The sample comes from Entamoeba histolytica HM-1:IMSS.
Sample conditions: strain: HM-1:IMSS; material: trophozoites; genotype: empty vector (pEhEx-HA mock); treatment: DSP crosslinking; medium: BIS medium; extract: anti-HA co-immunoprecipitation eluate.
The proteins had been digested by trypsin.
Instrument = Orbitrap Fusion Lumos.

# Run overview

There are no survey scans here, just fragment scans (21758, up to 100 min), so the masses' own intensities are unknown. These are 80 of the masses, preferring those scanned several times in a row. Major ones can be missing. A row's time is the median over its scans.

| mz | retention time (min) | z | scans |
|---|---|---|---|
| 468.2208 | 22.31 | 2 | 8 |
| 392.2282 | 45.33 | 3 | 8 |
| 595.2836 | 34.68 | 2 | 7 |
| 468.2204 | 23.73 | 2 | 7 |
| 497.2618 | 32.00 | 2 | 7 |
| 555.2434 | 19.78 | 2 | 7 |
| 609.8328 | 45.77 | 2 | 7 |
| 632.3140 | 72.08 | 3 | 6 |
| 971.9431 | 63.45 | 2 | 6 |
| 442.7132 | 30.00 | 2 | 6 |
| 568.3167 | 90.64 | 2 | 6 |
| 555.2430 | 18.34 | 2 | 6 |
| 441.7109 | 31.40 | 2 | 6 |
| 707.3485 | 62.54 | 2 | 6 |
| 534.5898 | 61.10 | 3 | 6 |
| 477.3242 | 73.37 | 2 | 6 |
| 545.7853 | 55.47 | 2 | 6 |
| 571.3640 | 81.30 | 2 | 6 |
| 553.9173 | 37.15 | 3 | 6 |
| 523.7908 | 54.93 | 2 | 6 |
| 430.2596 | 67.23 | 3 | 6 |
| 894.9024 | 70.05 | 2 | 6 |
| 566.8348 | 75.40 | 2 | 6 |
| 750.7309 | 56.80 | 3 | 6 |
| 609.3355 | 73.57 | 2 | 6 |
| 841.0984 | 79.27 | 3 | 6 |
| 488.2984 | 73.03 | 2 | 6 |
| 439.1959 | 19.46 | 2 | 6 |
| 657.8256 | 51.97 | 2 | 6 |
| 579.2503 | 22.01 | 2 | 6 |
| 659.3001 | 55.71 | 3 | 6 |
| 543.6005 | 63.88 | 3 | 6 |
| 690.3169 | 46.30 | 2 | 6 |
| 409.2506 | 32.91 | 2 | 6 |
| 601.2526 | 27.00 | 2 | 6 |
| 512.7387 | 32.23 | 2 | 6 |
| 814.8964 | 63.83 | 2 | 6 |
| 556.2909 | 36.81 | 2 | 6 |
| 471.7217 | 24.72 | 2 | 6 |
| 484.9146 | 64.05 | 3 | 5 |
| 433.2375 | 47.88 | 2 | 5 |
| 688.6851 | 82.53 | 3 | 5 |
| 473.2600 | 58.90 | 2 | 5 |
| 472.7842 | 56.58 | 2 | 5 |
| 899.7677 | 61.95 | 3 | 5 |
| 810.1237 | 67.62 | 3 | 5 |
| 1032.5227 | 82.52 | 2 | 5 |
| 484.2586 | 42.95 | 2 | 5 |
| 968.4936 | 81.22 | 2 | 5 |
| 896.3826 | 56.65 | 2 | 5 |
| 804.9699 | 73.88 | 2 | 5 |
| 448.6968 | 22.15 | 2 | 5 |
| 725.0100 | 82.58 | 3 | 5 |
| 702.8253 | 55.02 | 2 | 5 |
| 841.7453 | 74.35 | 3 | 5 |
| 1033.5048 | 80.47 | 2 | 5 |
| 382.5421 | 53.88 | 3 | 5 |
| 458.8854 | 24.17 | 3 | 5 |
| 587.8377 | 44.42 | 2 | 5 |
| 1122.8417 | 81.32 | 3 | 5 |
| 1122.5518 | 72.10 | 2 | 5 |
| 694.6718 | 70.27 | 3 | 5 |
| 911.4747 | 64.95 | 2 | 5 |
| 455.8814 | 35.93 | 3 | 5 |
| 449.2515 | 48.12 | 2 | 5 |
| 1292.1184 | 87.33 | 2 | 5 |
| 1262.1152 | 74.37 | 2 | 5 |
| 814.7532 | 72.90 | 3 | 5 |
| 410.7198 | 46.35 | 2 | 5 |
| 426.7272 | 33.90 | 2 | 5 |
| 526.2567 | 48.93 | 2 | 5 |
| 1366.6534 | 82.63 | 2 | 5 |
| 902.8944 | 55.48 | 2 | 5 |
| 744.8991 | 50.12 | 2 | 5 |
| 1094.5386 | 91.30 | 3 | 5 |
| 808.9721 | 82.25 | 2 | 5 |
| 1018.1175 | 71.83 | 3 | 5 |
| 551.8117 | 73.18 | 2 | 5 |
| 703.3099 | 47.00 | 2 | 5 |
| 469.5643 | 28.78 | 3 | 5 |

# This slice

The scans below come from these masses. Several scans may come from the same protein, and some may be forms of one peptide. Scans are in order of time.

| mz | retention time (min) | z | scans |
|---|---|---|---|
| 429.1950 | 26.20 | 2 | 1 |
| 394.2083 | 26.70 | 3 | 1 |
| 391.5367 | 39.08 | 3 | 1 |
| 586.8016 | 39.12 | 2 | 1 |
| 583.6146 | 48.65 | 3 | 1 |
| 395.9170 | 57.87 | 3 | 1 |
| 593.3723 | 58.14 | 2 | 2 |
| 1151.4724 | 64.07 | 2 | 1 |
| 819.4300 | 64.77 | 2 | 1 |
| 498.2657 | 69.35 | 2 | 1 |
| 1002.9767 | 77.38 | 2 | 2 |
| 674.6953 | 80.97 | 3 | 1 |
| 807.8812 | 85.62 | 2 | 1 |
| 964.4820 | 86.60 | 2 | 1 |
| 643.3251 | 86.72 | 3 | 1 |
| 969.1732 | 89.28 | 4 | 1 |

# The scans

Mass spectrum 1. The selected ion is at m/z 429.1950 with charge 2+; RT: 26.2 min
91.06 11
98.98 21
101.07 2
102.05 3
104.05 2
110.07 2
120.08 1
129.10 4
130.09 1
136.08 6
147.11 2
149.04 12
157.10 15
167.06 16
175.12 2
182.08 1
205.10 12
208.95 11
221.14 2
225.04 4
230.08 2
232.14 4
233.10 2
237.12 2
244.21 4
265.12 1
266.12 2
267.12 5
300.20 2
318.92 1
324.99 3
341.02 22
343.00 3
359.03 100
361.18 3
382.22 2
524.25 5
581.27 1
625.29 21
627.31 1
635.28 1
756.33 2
Annotated peaks: 175.12: y_1 +R, 232.14: y_2 +G, 361.18: y_3 +E, 524.25: y_4 +Y, 625.29: y_5 +T, 756.33: y_6 +M, 233.10: b_2 +TM, 205.10: a_2, 102.05: imm. E, 104.05: imm. M, 136.08: imm. Y
Best hit: TMTYEGR (prob. 99%)

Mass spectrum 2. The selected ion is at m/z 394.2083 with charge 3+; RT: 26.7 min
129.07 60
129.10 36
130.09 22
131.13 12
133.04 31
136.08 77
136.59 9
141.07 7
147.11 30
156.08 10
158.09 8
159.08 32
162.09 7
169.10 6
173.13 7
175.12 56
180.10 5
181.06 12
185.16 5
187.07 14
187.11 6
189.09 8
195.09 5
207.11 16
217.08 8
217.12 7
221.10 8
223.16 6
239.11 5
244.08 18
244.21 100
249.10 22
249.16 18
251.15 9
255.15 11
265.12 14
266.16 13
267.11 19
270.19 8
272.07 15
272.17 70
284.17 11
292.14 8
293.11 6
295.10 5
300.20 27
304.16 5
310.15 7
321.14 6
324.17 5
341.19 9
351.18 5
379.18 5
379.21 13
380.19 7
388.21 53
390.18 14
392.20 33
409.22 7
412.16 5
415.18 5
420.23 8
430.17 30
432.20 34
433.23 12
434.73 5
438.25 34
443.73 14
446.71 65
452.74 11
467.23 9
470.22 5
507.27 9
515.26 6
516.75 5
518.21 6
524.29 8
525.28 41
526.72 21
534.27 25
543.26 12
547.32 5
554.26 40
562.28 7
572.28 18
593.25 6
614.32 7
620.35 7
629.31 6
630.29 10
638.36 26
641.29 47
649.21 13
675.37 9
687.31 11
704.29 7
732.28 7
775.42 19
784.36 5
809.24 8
Annotated peaks: 147.11: y_1 +K, 284.17: y_2 +H, 341.19: y_3 +G, 438.25: y_4 +P, 525.28: y_5 +S, 638.36: y_6 +L, 775.42: y_7 +H, 388.21: y_7^2, 452.74: y_8^2 +E, 534.27: y_9^2 +Y, 543.26: b_4, 129.10: y_1-H2O, 130.09: y_1-NH3, 266.16: y_2-H2O, 324.17: y_3-NH3, 420.23: y_4-H2O, 507.27: y_5-H2O, 620.35: y_6-H2O, 379.21: y_7-H2O^2, 443.73: y_8-H2O^2, 249.16: a_2, 515.26: a_4, 292.14: int PGH, 379.18: int SPGH, 380.19: int EHL, 412.16: int YEH-H2O, 430.17: int YEH, 467.23: int EHLS, 136.08: imm. Y
Best hit: LYEHLSPGHK (prob. 99%)

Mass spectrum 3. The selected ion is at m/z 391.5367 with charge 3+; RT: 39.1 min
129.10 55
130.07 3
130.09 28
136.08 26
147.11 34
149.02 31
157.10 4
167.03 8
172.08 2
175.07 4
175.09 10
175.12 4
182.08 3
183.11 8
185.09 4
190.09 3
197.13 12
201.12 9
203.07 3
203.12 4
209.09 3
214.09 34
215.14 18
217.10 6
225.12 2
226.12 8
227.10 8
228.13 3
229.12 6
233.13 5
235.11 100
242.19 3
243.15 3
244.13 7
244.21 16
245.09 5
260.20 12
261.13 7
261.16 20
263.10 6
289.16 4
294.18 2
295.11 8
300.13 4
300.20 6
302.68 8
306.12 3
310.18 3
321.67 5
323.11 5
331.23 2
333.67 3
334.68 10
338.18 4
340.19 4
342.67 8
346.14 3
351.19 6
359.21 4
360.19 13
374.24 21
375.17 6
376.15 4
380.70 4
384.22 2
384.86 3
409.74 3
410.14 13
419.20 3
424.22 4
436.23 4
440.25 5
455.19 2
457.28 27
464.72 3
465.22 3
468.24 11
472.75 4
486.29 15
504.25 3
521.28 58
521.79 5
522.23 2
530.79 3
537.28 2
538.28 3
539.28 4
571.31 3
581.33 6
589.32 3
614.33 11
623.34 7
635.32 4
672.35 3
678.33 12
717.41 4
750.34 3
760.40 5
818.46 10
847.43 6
Annotated peaks: 147.11: y_1 +K, 310.18: y_2 +Y, 623.34: y_5 +AEL, 760.40: y_6 +H, 380.70: y_6^2, 847.43: y_7 +S, 424.22: y_7^2, 472.75: y_8^2 +P, 229.12: b_2 +LD, 750.34: b_7, 129.10: y_1-H2O, 130.09: y_1-NH3, 201.12: a_2, 136.08: imm. Y
Best hit: LDPSHAELYK (prob. 99%)
Further peaks fit a co-eluting peptide: IEITKEEALK, 3+, precursor 391.90. Ions: 260.20: y_2, 331.23: y_3, 589.32: y_5, 717.41: y_6, 818.46: y_7

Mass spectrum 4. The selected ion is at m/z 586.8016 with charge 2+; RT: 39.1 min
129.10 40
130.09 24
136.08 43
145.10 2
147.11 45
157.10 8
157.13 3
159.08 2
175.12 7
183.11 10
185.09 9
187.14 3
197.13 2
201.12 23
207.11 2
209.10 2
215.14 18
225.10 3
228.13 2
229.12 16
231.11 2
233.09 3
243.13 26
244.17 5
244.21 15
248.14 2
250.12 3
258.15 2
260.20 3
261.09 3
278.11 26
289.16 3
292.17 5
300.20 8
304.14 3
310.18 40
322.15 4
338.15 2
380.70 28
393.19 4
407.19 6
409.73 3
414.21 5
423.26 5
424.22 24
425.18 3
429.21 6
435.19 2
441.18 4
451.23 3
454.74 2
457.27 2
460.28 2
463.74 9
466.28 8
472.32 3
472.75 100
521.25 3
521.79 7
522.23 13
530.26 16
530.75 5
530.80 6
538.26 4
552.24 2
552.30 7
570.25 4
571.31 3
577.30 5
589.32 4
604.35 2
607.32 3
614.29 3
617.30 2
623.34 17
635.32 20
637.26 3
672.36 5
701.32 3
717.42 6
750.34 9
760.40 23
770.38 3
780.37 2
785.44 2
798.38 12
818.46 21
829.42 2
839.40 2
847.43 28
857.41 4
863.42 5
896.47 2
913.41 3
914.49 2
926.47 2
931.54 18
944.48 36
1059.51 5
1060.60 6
The same neutral mass as scan 3, at another charge and at about the same time. The peaks in common include that scan's y_1, y_2, y_5, y_6, y_6^2, y_7, y_7^2 and y_8^2.
Annotated peaks: 147.11: y_1 +K, 310.18: y_2 +Y, 423.26: y_3 +L, 552.30: y_4 +E, 623.34: y_5 +A, 760.40: y_6 +H, 380.70: y_6^2, 847.43: y_7 +S, 424.22: y_7^2, 944.48: y_8 +P, 472.75: y_8^2, 1059.51: y_9 +D, 530.26: y_9^2, 229.12: b_2 +LD, 750.34: b_7, 863.42: b_8 +L, 129.10: y_1-H2O, 130.09: y_1-NH3, 292.17: y_2-H2O, 829.42: y_7-H2O, 926.47: y_8-H2O, 463.74: y_8-H2O^2, 521.25: y_9-H2O^2, 201.12: a_2, 157.10: int PS-CO, 185.09: int PS, 209.10: int HA, 215.14: int EL-CO, 225.10: int SH, 243.13: int EL, 304.14: int PSH-H2O, 322.15: int PSH, 338.15: int HAE, 393.19: int PSHA, 425.18: int SHAE, 451.23: int HAEL, 522.23: int PSHAE, 635.32: int PSHAEL, 136.08: imm. Y
Best hit: LDPSHAELYK (prob. 99%)

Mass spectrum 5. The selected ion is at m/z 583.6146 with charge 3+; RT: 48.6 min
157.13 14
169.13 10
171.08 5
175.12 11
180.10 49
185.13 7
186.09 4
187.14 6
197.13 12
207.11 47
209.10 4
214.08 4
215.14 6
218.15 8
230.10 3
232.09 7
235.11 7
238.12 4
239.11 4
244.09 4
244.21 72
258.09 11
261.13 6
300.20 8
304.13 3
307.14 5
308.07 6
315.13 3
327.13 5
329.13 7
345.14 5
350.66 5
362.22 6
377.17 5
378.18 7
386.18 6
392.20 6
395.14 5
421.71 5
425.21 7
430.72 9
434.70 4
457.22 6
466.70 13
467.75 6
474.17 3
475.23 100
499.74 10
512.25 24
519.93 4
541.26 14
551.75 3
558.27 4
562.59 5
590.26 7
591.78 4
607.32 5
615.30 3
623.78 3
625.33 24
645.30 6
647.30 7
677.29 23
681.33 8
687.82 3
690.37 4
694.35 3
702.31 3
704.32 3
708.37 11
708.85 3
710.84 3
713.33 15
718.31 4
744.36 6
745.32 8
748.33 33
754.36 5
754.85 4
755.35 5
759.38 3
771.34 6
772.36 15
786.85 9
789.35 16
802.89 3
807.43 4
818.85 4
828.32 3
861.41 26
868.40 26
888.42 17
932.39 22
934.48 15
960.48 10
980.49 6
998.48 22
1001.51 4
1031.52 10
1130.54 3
Annotated peaks: 218.15: y_2 +AK, 378.18: y_3 +C(+57.02), 475.23: y_4 +P, 238.12: y_4^2, 590.26: y_5 +D, 677.29: y_6 +S, 748.33: y_7 +A, 861.41: y_8 +L, 960.48: y_9 +V, 1031.52: y_10 +A, 708.85: y_13^2 +FTH, 759.38: y_14^2 +T, 802.89: y_15^2 +S, 232.09: b_3 +SGS, 718.31: b_7, 789.35: b_8 +A, 888.42: b_9 +V, 1001.51: b_10 +L, 457.22: y_4-H2O, 214.08: b_3-H2O, 315.13: b_4-H2O, 350.66: b_7-H2O^2, 771.34: b_8-H2O, 386.18: b_8-H2O^2, 329.13: int PC(+57.02)A
Best hit: SGSTFTHAVLASDPC(+57.02)AK (prob. 99%)

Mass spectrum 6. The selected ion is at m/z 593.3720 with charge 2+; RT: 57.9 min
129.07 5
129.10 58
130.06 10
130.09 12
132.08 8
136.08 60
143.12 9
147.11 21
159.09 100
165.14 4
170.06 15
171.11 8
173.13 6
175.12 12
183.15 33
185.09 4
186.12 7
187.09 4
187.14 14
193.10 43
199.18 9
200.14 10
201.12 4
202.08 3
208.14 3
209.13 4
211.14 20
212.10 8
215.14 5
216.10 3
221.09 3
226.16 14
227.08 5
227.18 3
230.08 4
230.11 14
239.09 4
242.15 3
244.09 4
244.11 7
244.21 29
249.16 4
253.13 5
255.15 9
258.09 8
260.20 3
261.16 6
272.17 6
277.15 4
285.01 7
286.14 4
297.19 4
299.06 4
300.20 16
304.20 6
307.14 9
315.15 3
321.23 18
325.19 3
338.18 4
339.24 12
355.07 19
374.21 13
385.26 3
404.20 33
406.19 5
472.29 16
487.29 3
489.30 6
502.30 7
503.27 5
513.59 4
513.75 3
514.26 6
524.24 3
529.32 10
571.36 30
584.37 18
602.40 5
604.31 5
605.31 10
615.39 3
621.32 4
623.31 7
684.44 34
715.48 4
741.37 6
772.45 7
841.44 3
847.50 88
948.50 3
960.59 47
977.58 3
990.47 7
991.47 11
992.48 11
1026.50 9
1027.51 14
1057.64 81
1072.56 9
Annotated peaks: 175.12: y_1 +R, 272.17: y_2 +P, 385.26: y_3 +L, 472.29: y_4 +S, 571.36: y_5 +V, 684.44: y_6 +I, 847.50: y_7 +Y, 960.59: y_8 +I, 1057.64: y_9 +P, 529.32: y_9^2, 226.16: b_2 +KP, 339.24: b_3 +I, 502.30: b_4 +Y, 615.39: b_5 +I, 255.15: y_2-NH3, 208.14: b_2-H2O, 209.13: b_2-NH3, 321.23: b_3-H2O, 584.37: parent-H2O^2, 374.21: int PIY, 489.30: int IYIV, 136.08: imm. Y
Best hit: KPIYIVSLPR (prob. 99%)
Further peaks fit a co-eluting peptide: GYWGATIGEVHTVPC(+57.02)K, 3+, precursor 592.29. Ions: 147.11: y_1, 221.09: b_2, 307.14: y_2, 404.20: y_3, 503.27: y_4, 604.31: y_5, 741.37: y_6, 1026.50: y_9

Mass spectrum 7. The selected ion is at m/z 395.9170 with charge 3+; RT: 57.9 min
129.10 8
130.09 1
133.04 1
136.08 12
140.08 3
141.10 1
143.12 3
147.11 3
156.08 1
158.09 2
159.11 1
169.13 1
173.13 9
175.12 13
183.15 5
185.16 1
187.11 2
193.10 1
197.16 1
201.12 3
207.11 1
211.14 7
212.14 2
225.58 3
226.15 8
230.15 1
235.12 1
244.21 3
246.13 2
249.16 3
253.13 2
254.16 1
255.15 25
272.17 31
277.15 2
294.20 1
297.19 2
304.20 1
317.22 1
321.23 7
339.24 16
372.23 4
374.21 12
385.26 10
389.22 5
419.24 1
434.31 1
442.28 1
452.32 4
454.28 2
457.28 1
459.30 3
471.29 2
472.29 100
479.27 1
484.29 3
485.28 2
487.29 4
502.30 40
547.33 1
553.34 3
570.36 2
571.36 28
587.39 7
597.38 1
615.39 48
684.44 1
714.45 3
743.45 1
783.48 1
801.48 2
The same neutral mass as scan 6, in a different charge state and at about the same time. The peaks in common include scan 6's b_4, b_5, y_1, y_2, y_3, y_4, y_5 and y_6.
Annotated peaks: 175.12: y_1 +R, 272.17: y_2 +P, 385.26: y_3 +L, 472.29: y_4 +S, 571.36: y_5 +V, 684.44: y_6 +I, 226.15: b_2 +KP, 339.24: b_3 +I, 502.30: b_4 +Y, 615.39: b_5 +I, 714.45: b_6 +V, 801.48: b_7 +S, 158.09: y_1-NH3, 254.16: y_2-H2O, 255.15: y_2-NH3, 454.28: y_4-H2O, 553.34: y_5-H2O, 321.23: b_3-H2O, 484.29: b_4-H2O, 485.28: b_4-NH3, 597.38: b_5-H2O, 783.48: b_7-H2O, 587.39: a_5, 159.11: int VS-CO, 173.13: int SL-CO, 183.15: int PI-CO, 187.11: int VS, 201.12: int SL, 211.14: int PI, 249.16: int IY-CO, 277.15: int IY, 374.21: int PIY, 487.29: int PIYI, 136.08: imm. Y
Best hit: KPIYIVSLPR (prob. 99%)

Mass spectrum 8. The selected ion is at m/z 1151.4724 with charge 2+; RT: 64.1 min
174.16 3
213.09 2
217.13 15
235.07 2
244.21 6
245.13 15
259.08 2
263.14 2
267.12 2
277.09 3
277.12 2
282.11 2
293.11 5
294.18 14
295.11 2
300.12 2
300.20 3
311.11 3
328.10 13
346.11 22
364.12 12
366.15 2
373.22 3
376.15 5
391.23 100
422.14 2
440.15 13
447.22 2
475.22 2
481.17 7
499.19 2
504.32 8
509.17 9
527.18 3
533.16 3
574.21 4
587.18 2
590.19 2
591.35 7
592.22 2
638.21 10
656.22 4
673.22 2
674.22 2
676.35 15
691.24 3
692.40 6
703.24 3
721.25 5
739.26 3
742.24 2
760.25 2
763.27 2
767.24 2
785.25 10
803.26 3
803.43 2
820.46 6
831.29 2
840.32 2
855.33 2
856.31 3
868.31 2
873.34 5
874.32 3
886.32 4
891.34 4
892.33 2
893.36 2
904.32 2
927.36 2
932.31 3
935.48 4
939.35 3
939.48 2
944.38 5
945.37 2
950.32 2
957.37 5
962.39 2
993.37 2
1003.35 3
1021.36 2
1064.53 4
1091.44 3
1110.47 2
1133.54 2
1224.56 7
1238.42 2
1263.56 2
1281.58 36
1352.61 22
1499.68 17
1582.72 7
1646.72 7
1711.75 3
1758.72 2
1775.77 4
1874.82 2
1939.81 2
Annotated peaks: 294.18: y_2 +FK, 391.23: y_3 +P, 504.32: y_4 +I, 591.35: y_5 +S, 692.40: y_6 +T, 820.46: y_7 +Q, 935.48: y_8 +D, 1064.53: y_9 +E, 1224.56: y_10 +C(+57.02), 1281.58: y_11 +G, 1352.61: y_12 +A, 1499.68: y_13 +F, 1646.72: y_14 +M(+15.99), 1775.77: y_15 +E, 364.12: b_3 +ESM(+15.99), 527.18: b_4 +Y, 656.22: b_5 +E, 803.26: b_6 +M(+15.99), 950.32: b_7 +F, 1021.36: b_8 +A, 1238.42: b_10 +GC(+57.02), 373.22: y_3-H2O, 803.43: y_7-NH3, 1263.56: y_11-H2O, 1582.72: y_14-CH4SO, 1711.75: y_15-CH4SO, 1758.72: y_15-NH3, 1874.82: y_16-CH4SO, 300.12: b_3-CH4SO, 346.11: b_3-H2O, 509.17: b_4-H2O, 638.21: b_5-H2O, 739.26: b_6-CH4SO, 785.25: b_6-H2O, 886.32: b_7-CH4SO, 932.31: b_7-H2O, 957.37: b_8-CH4SO, 1003.35: b_8-H2O, 499.19: a_4, 993.37: a_8, 217.13: int PF-CO, 235.07: int SM(+15.99), 245.13: int PF, 259.08: int EM(+15.99)-H2O, 267.12: int M(+15.99)F-CO, 277.09: int EM(+15.99), 293.11: int YE, 295.11: int M(+15.99)F, 311.11: int M(+15.99)Y, 366.15: int M(+15.99)FA, 422.14: int M(+15.99)YE-H2O, 440.15: int M(+15.99)YE, 533.16: int C(+57.02)EDQ, 587.18: int M(+15.99)YEM(+15.99)
Best hit: ESM(+15.99)YEM(+15.99)FAGC(+57.02)EDQTSIPFK (prob. 98%)

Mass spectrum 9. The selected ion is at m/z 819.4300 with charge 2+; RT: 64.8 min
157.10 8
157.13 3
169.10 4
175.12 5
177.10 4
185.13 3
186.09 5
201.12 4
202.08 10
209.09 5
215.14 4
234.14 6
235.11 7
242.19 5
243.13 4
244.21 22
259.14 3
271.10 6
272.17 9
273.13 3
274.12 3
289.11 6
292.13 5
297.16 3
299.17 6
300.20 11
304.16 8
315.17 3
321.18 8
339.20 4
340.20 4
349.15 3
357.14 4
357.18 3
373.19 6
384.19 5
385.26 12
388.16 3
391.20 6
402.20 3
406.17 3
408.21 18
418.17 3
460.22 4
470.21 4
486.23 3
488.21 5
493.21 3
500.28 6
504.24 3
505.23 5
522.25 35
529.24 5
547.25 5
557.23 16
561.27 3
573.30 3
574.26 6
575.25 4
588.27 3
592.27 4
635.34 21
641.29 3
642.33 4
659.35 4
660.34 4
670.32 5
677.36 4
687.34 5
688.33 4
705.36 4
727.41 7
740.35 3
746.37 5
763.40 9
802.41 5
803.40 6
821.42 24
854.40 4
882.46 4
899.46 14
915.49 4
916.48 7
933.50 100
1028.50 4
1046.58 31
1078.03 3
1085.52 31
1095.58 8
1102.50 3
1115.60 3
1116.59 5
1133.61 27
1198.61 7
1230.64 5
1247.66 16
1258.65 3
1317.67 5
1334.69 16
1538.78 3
Annotated peaks: 234.14: y_2 +SK, 321.18: y_3 +S, 408.21: y_4 +S, 522.25: y_5 +N, 635.34: y_6 +I, 763.40: y_7 +Q, 933.50: y_9 +IG, 1046.58: y_10 +I, 1133.61: y_11 +S, 1247.66: y_12 +N, 1334.69: y_13 +S, 1538.78: y_15 +GF, 157.10: b_2 +VG, 304.16: b_3 +F, 391.20: b_4 +S, 592.27: b_6 +NS, 705.36: b_7 +I, 1116.59: b_11, 1230.64: b_12 +N, 1317.67: b_13 +S, 504.24: y_5-H2O, 746.37: y_7-NH3, 802.41: y_8-H2O, 402.20: y_8-NH3^2, 915.49: y_9-H2O, 916.48: y_9-NH3, 1115.60: y_11-H2O, 373.19: b_4-H2O, 488.21: b_5-NH3, 574.26: b_6-H2O, 575.25: b_6-NH3, 687.34: b_7-H2O, 688.33: b_7-NH3, 677.36: a_7, 186.09: int GQ, 201.12: int SI, 202.08: int SN, 235.11: int FS, 271.10: int SNS-H2O, 274.12: int GFS-H2O, 289.11: int SNS, 292.13: int GFS, 297.16: int NSI-H2O, 299.17: int IGQ, 315.17: int NSI, 349.15: int FSN, 406.17: int GFSN
Best hit: VGFSNSIIGQINSSSK (prob. 99%)

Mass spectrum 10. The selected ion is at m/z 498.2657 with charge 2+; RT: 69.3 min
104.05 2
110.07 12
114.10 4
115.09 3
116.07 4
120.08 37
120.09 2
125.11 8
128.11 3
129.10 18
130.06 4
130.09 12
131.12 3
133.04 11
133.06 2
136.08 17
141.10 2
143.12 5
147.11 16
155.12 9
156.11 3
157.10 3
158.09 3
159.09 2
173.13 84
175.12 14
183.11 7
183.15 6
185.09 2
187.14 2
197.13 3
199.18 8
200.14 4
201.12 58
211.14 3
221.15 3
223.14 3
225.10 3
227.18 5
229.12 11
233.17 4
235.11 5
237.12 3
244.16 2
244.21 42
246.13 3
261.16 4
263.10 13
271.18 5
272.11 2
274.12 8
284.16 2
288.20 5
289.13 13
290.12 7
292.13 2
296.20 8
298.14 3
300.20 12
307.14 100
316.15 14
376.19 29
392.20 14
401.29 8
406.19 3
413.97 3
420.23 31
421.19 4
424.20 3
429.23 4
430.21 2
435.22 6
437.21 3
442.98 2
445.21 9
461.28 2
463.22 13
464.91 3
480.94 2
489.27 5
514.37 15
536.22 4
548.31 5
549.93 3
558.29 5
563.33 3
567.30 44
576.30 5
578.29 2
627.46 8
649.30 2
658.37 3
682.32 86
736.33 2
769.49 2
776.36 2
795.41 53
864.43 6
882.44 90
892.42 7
Annotated peaks: 147.11: y_1 +K, 307.14: y_2 +C(+57.02), 420.23: y_3 +L, 567.30: y_4 +F, 682.32: y_5 +D, 795.41: y_6 +I, 882.44: y_7 +S, 201.12: b_2 +LS, 429.23: b_4 +ID, 576.30: b_5 +F, 129.10: y_1-H2O, 130.09: y_1-NH3, 289.13: y_2-H2O, 290.12: y_2-NH3, 864.43: y_7-H2O, 183.11: b_2-H2O, 296.20: b_3-H2O, 558.29: b_5-H2O, 173.13: a_2, 548.31: a_5, 229.12: int ID, 233.17: int FL-CO, 235.11: int DF-CO, 246.13: int LC(+57.02)-CO, 261.16: int FL, 263.10: int DF, 274.12: int LC(+57.02), 298.14: int SID-H2O, 316.15: int SID, 376.19: int IDF, 421.19: int FLC(+57.02), 463.22: int SIDF, 489.27: int IDFL, 536.22: int DFLC(+57.02), 120.08: imm. F, 133.04: imm. C(cam)
Best hit: LSIDFLC(+57.02)K (prob. 99%)

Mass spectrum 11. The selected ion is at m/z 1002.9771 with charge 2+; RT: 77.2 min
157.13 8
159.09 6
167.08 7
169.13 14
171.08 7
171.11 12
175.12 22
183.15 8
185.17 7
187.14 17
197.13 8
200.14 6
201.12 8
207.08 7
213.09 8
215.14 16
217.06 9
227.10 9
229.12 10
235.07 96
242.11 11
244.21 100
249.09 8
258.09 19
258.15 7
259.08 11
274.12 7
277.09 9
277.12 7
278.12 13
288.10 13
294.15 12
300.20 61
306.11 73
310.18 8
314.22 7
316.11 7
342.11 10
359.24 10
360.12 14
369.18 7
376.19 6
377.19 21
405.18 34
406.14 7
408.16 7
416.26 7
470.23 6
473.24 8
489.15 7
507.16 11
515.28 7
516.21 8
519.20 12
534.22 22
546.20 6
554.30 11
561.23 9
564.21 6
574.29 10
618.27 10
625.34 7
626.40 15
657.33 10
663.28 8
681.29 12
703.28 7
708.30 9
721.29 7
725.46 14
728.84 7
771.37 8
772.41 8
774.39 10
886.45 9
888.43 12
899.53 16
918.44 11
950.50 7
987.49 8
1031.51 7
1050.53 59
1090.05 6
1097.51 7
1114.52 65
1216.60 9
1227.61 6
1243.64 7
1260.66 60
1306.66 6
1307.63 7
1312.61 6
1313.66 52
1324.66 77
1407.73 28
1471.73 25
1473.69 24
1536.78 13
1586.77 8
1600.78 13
Annotated peaks: 294.15: y_2 +M(+15.99)K, 554.30: y_4 +FL, 774.39: y_6 +GY, 888.43: y_7 +N, 1114.52: y_9 +PE, 1227.61: y_10 +L, 1324.66: y_11 +P, 1471.73: y_12 +F, 1600.78: y_13 +E, 235.07: b_2 +M(+15.99)S, 306.11: b_3 +A, 405.18: b_4 +V, 534.22: b_5 +E, 681.29: b_6 +F, 277.12: y_2-NH3, 1050.53: y_9-CH4SO, 1260.66: y_11-CH4SO, 1306.66: y_11-H2O, 1307.63: y_11-NH3, 1407.73: y_12-CH4SO, 1536.78: y_13-CH4SO, 171.08: b_2-CH4SO, 217.06: b_2-H2O, 242.11: b_3-CH4SO, 288.10: b_3-H2O, 470.23: b_5-CH4SO, 516.21: b_5-H2O, 663.28: b_6-H2O, 207.08: a_2, 278.12: a_3, 377.19: a_4, 258.15: int SAV, 376.19: int VEF, 473.24: int VEFP, 561.23: int PENGY, 708.30: int PENGYF
Best hit: M(+15.99)SAVEFPLPENGYFLM(+15.99)K (prob. 99%)

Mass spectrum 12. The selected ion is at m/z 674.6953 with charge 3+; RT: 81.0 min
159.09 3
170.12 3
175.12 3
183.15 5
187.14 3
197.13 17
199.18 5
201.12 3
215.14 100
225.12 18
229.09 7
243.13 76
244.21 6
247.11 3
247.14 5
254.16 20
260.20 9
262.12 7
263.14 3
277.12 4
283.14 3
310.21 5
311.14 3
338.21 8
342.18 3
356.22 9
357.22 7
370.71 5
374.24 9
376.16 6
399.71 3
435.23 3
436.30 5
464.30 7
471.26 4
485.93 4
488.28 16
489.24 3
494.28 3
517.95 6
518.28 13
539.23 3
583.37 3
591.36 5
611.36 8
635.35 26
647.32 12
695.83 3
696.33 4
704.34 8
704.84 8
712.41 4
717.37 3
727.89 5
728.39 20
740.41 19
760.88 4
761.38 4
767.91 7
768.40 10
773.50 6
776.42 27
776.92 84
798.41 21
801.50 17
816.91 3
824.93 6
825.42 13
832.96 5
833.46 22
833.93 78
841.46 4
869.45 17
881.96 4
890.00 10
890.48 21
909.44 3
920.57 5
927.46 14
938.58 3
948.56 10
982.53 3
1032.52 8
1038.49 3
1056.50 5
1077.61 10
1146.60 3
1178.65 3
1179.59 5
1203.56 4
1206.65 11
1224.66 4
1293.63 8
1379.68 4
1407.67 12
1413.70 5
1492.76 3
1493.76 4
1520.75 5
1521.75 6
Annotated peaks: 260.20: y_2 +IK, 374.24: y_3 +N, 488.28: y_4 +N, 635.35: y_5 +F, 798.41: y_6 +Y, 399.71: y_6^2, 927.46: y_7 +E, 1056.50: y_8 +E, 1203.56: y_9 +F, 1413.70: y_11 +PL, 833.93: y_13^2 +PR, 890.48: y_14^2 +I, 243.13: b_2 +EL, 356.22: b_3 +I, 1224.66: b_10, 767.91: b_12^2 +YF, 824.93: b_13^2 +N, 357.22: y_3-NH3, 471.26: y_4-NH3, 909.44: y_7-H2O, 1038.49: y_8-H2O, 825.42: y_13-NH3^2, 881.96: y_14-NH3^2, 225.12: b_2-H2O, 338.21: b_3-H2O, 591.36: b_5-H2O, 801.50: b_7-H2O, 948.56: b_8-H2O, 1077.61: b_9-H2O, 1206.65: b_10-H2O, 215.14: a_2, 229.09: int NN, 254.16: int PR, 262.12: int FN, 277.12: int FE, 283.14: int YF-CO, 311.14: int YF, 342.18: int NNI, 376.16: int FNN, 464.30: int IPRP, 489.24: int FNNI, 539.23: int YFNN, 611.36: int PRPLF, 740.41: int PRPLFE, 768.40: b_12^2 13C
Best hit: ELIPRPLFEEYFNNIK (prob. 99%)

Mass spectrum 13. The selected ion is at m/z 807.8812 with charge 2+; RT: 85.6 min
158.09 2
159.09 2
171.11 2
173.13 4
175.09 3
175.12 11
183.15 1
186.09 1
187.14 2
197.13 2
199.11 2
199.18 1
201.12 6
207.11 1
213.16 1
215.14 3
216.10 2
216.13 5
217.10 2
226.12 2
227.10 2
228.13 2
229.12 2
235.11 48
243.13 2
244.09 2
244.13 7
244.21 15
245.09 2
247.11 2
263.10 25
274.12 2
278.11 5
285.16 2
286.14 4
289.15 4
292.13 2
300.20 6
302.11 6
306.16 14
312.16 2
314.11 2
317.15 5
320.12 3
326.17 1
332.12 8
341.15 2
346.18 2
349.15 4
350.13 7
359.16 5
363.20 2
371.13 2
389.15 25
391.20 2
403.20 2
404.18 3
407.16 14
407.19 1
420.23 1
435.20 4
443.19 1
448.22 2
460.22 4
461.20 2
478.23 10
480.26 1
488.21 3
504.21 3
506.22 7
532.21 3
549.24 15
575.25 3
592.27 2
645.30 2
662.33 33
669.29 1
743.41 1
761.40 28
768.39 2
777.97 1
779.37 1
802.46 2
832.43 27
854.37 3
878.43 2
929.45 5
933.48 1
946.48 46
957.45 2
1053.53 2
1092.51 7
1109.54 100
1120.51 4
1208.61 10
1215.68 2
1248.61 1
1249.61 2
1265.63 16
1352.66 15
Annotated peaks: 175.12: y_1 +R, 306.16: y_2 +M, 435.20: y_3 +E, 549.24: y_4 +N, 662.33: y_5 +L, 761.40: y_6 +V, 832.43: y_7 +A, 946.48: y_8 +N, 1109.54: y_9 +Y, 1208.61: y_10 +V, 1265.63: y_11 +G, 1352.66: y_12 +S, 263.10: b_2 +DF, 350.13: b_3 +S, 407.16: b_4 +G, 506.22: b_5 +V, 669.29: b_6 +Y, 854.37: b_8 +NA, 158.09: y_1-NH3, 532.21: y_4-NH3, 645.30: y_5-NH3, 929.45: y_8-NH3, 1092.51: y_9-NH3, 1248.61: y_11-NH3, 245.09: b_2-H2O, 332.12: b_3-H2O, 389.15: b_4-H2O, 488.21: b_5-H2O, 235.11: a_2, 478.23: a_5, 171.11: int AV, 186.09: int NA, 213.16: int VL, 216.10: int NE-CO, 226.12: int SGV-H2O, 228.13: int LN, 244.09: int NE, 244.13: int SGV, 274.12: int FSG-H2O, 278.11: int YN, 285.16: int NAV, 292.13: int FSG, 349.15: int YNA, 391.20: int FSGV, 407.19: int SGVY, 448.22: int VYNA, 1249.61: y_11-NH3 13C
Best hit: DFSGVYNAVLNEMR (prob. 99%)

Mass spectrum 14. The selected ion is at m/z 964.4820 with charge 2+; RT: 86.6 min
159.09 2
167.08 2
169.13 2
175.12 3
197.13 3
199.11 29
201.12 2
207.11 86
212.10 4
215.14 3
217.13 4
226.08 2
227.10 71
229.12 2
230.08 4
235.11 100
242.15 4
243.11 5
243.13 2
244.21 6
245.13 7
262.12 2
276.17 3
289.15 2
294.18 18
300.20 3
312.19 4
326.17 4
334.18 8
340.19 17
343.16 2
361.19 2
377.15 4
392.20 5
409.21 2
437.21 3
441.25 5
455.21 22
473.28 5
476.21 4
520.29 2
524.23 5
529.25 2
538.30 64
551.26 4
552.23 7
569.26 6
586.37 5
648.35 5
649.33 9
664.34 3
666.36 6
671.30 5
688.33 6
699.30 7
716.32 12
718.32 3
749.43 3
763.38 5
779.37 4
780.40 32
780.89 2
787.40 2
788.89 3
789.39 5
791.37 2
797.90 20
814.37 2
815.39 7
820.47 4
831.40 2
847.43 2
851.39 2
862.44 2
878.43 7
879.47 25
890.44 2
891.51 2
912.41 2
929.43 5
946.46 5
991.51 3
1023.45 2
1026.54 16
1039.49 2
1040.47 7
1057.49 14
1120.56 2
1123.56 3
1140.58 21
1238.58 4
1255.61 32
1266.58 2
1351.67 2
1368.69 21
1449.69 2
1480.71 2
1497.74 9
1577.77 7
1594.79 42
Annotated peaks: 294.18: y_2 +FK, 441.25: y_3 +F, 538.30: y_4 +P, 666.36: y_5 +Q, 780.40: y_6 +N, 879.47: y_7 +V, 1026.54: y_8 +F, 1140.58: y_9 +N, 1255.61: y_10 +D, 1368.69: y_11 +I, 1497.74: y_12 +E, 1594.79: y_13 +P, 797.90: y_13^2, 847.43: y_14^2 +V, 235.11: b_2 +SF, 334.18: b_3 +V, 276.17: y_2-H2O, 520.29: y_4-H2O, 649.33: y_5-NH3, 763.38: y_6-NH3, 862.44: y_7-NH3, 1123.56: y_9-NH3, 1238.58: y_10-NH3, 1351.67: y_11-NH3, 1480.71: y_12-NH3, 1577.77: y_13-NH3, 788.89: y_13-H2O^2, 789.39: y_13-NH3^2, 207.11: a_2, 169.13: int VP-CO, 197.13: int VP, 199.11: int PE-CO, 201.12: int ID-CO, 215.14: int EI-CO, 217.13: int PF-CO, 227.10: int PE, 229.12: int ID, 230.08: int DN, 243.11: int NQ, 243.13: int EI, 245.13: int PF, 262.12: int NF, 326.17: int VPE, 340.19: int PEI, 343.16: int IDN, 361.19: int NFV, 377.15: int DNF, 392.20: int PFF, 455.21: int PEID, 476.21: int DNFV, 569.26: int PEIDN, 716.32: int PEIDNF
Best hit: SFVPEIDNFVNQPFFK (prob. 99%)

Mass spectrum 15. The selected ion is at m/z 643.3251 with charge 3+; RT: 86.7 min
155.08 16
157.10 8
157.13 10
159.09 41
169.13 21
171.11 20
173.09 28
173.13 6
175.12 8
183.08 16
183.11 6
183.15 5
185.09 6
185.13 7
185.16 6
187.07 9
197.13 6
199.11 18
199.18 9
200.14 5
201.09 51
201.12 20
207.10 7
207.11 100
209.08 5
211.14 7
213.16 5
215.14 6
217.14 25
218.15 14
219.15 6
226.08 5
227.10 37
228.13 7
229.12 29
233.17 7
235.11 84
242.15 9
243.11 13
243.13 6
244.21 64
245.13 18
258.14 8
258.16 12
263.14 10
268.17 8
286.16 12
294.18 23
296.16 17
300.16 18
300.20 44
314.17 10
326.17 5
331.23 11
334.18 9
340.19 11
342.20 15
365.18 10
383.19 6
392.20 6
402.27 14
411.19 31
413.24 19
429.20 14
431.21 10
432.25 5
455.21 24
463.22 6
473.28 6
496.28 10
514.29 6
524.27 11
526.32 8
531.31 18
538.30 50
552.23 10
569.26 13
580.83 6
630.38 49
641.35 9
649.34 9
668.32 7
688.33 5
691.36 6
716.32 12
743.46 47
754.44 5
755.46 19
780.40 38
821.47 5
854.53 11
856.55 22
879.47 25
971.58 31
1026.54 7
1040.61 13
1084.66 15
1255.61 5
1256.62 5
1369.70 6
Same neutral mass as scan 14, in a different charge state and at about the same time. The peaks in common include scan 14's b_2, b_3, y_2, y_4, y_6, y_7, y_8 and y_10.
Annotated peaks: 294.18: y_2 +FK, 538.30: y_4 +PF, 780.40: y_6 +NQ, 879.47: y_7 +V, 1026.54: y_8 +F, 1255.61: y_10 +DN, 235.11: b_2 +SF, 334.18: b_3 +V, 649.34: y_5-NH3, 207.11: a_2, 326.17: int VPE, 340.19: int PEI, 392.20: int PFF, 455.21: int PEID, 569.26: int PEIDN, 716.32: int PEIDNF, 1256.62: y_10 13C
Best hit: SFVPEIDNFVNQPFFK (prob. 99%)

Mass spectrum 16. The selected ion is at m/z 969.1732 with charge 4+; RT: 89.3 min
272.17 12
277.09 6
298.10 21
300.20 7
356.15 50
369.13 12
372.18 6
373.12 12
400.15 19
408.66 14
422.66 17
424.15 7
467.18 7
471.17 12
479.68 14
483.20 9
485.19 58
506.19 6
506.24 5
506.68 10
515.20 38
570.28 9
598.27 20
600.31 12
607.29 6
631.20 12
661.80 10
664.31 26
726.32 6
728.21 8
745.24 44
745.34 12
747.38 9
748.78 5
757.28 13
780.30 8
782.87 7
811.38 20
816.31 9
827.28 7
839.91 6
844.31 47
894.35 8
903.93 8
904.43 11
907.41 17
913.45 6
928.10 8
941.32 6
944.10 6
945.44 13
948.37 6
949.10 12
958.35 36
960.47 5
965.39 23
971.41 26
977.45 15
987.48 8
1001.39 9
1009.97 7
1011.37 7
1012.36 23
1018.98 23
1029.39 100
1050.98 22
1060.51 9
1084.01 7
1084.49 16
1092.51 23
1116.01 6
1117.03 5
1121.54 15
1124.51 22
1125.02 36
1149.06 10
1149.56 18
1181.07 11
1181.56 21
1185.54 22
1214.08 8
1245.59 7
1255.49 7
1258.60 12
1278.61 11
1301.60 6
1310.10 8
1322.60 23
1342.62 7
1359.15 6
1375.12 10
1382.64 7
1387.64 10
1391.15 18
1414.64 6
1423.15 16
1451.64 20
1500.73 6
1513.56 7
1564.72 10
Annotated peaks: 272.17: y_2 +PR, 977.45: y_16^2, 1050.98: y_17^2 +F, 1124.51: y_18^2 +F, 1181.07: y_19^2 +L, 1245.59: y_20^2 +E, 1310.10: y_21^2 +E, 1423.15: y_23^2 +PE, 949.10: y_23^3, 298.10: b_2 +C(+57.02)H, 369.13: b_3 +A, 631.20: b_5 +M(+15.99)D, 745.24: b_6 +N, 373.12: b_6^2, 844.31: b_7 +V, 422.66: b_7^2, 958.35: b_8 +N, 479.68: b_8^2, 1029.39: b_9 +A, 515.20: b_9^2, 1255.49: b_11 +PE, 1513.56: b_13 +EE, 757.28: b_13^2, 1116.01: y_18-NH3^2, 1414.64: y_23-NH3^2, 728.21: b_6-NH3, 780.30: b_7-CH4SO, 827.28: b_7-NH3, 894.35: b_8-CH4SO, 941.32: b_8-NH3, 471.17: b_8-NH3^2, 965.39: b_9-CH4SO, 1011.37: b_9-H2O, 1012.36: b_9-NH3, 506.19: b_9-H2O^2, 506.68: b_9-NH3^2, 748.78: b_13-NH3^2, 816.31: a_7, 1001.39: a_9, 356.15: int PEE, 372.18: int EEL, 485.19: int PEEE, 598.27: int PEEEL, 745.34: int PEEELF, 1125.02: y_18^2 13C, 1181.56: y_19^2 13C
Best hit: C(+57.02)HAM(+15.99)DNVNAPEEELFFMELLEHTLC(+57.02)FGTSM(+31.99)PR (prob. 20%); else C(+57.02)HAM(+15.99)DNVNAPEEELFFM(+31.99)ELLEHTLC(+57.02)FGTSMPR (prob. 15%)
These differ only in where the modification sits.

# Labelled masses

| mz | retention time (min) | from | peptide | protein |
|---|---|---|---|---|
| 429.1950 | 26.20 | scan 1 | TMTYEGR | Sulfotransferase (C4M3P6) |
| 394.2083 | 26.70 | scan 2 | LYEHLSPGHK | Sulfotransferase (C4M3P6) |
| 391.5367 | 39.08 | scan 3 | LDPSHAELYK | Sulfotransferase (C4M3P6) |
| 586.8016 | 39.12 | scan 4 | LDPSHAELYK | Sulfotransferase (C4M3P6) |
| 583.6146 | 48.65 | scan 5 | SGSTFTHAVLASDPC(+57.02)AK | Sulfotransferase (C4M3P6) |
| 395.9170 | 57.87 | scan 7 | KPIYIVSLPR | Sulfotransferase (C4M3P6) |
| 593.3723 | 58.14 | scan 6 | KPIYIVSLPR | Sulfotransferase (C4M3P6) |
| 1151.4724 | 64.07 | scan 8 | ESM(+15.99)YEM(+15.99)FAGC(+57.02)EDQTSIPFK | Sulfotransferase (C4M3P6) |
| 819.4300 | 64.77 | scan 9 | VGFSNSIIGQINSSSK | Sulfotransferase (C4M3P6) |
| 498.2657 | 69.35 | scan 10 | LSIDFLC(+57.02)K | Sulfotransferase (C4M3P6) |
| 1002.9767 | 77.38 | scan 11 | M(+15.99)SAVEFPLPENGYFLM(+15.99)K | Sulfotransferase (C4M3P6) |
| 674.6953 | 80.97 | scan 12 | ELIPRPLFEEYFNNIK | Sulfotransferase (C4M3P6) |
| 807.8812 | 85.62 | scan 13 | DFSGVYNAVLNEMR | Sulfotransferase (C4M3P6) |
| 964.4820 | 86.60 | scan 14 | SFVPEIDNFVNQPFFK | Sulfotransferase (C4M3P6) |
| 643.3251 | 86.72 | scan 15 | SFVPEIDNFVNQPFFK | Sulfotransferase (C4M3P6) |
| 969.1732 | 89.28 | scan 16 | C(+57.02)HAM(+15.99)DNVNAPEEELFFMELLEHTLC(+57.02)FGTSM(+31.99)PR (only a guess) | Sulfotransferase (C4M3P6), if the peptide is right |

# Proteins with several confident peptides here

- Scans 1, 2, 3, 4, 5, 6, 7, 8, 9, 10, 11, 12, 13, 14 and 15: 12 peptides of Sulfotransferase (EHI_140740, C4M3P6). These scans cover residues 22-37, 39-91, 125-151, 155-187 and 235-265 of its 446 residues. Scan 16 may belong here too.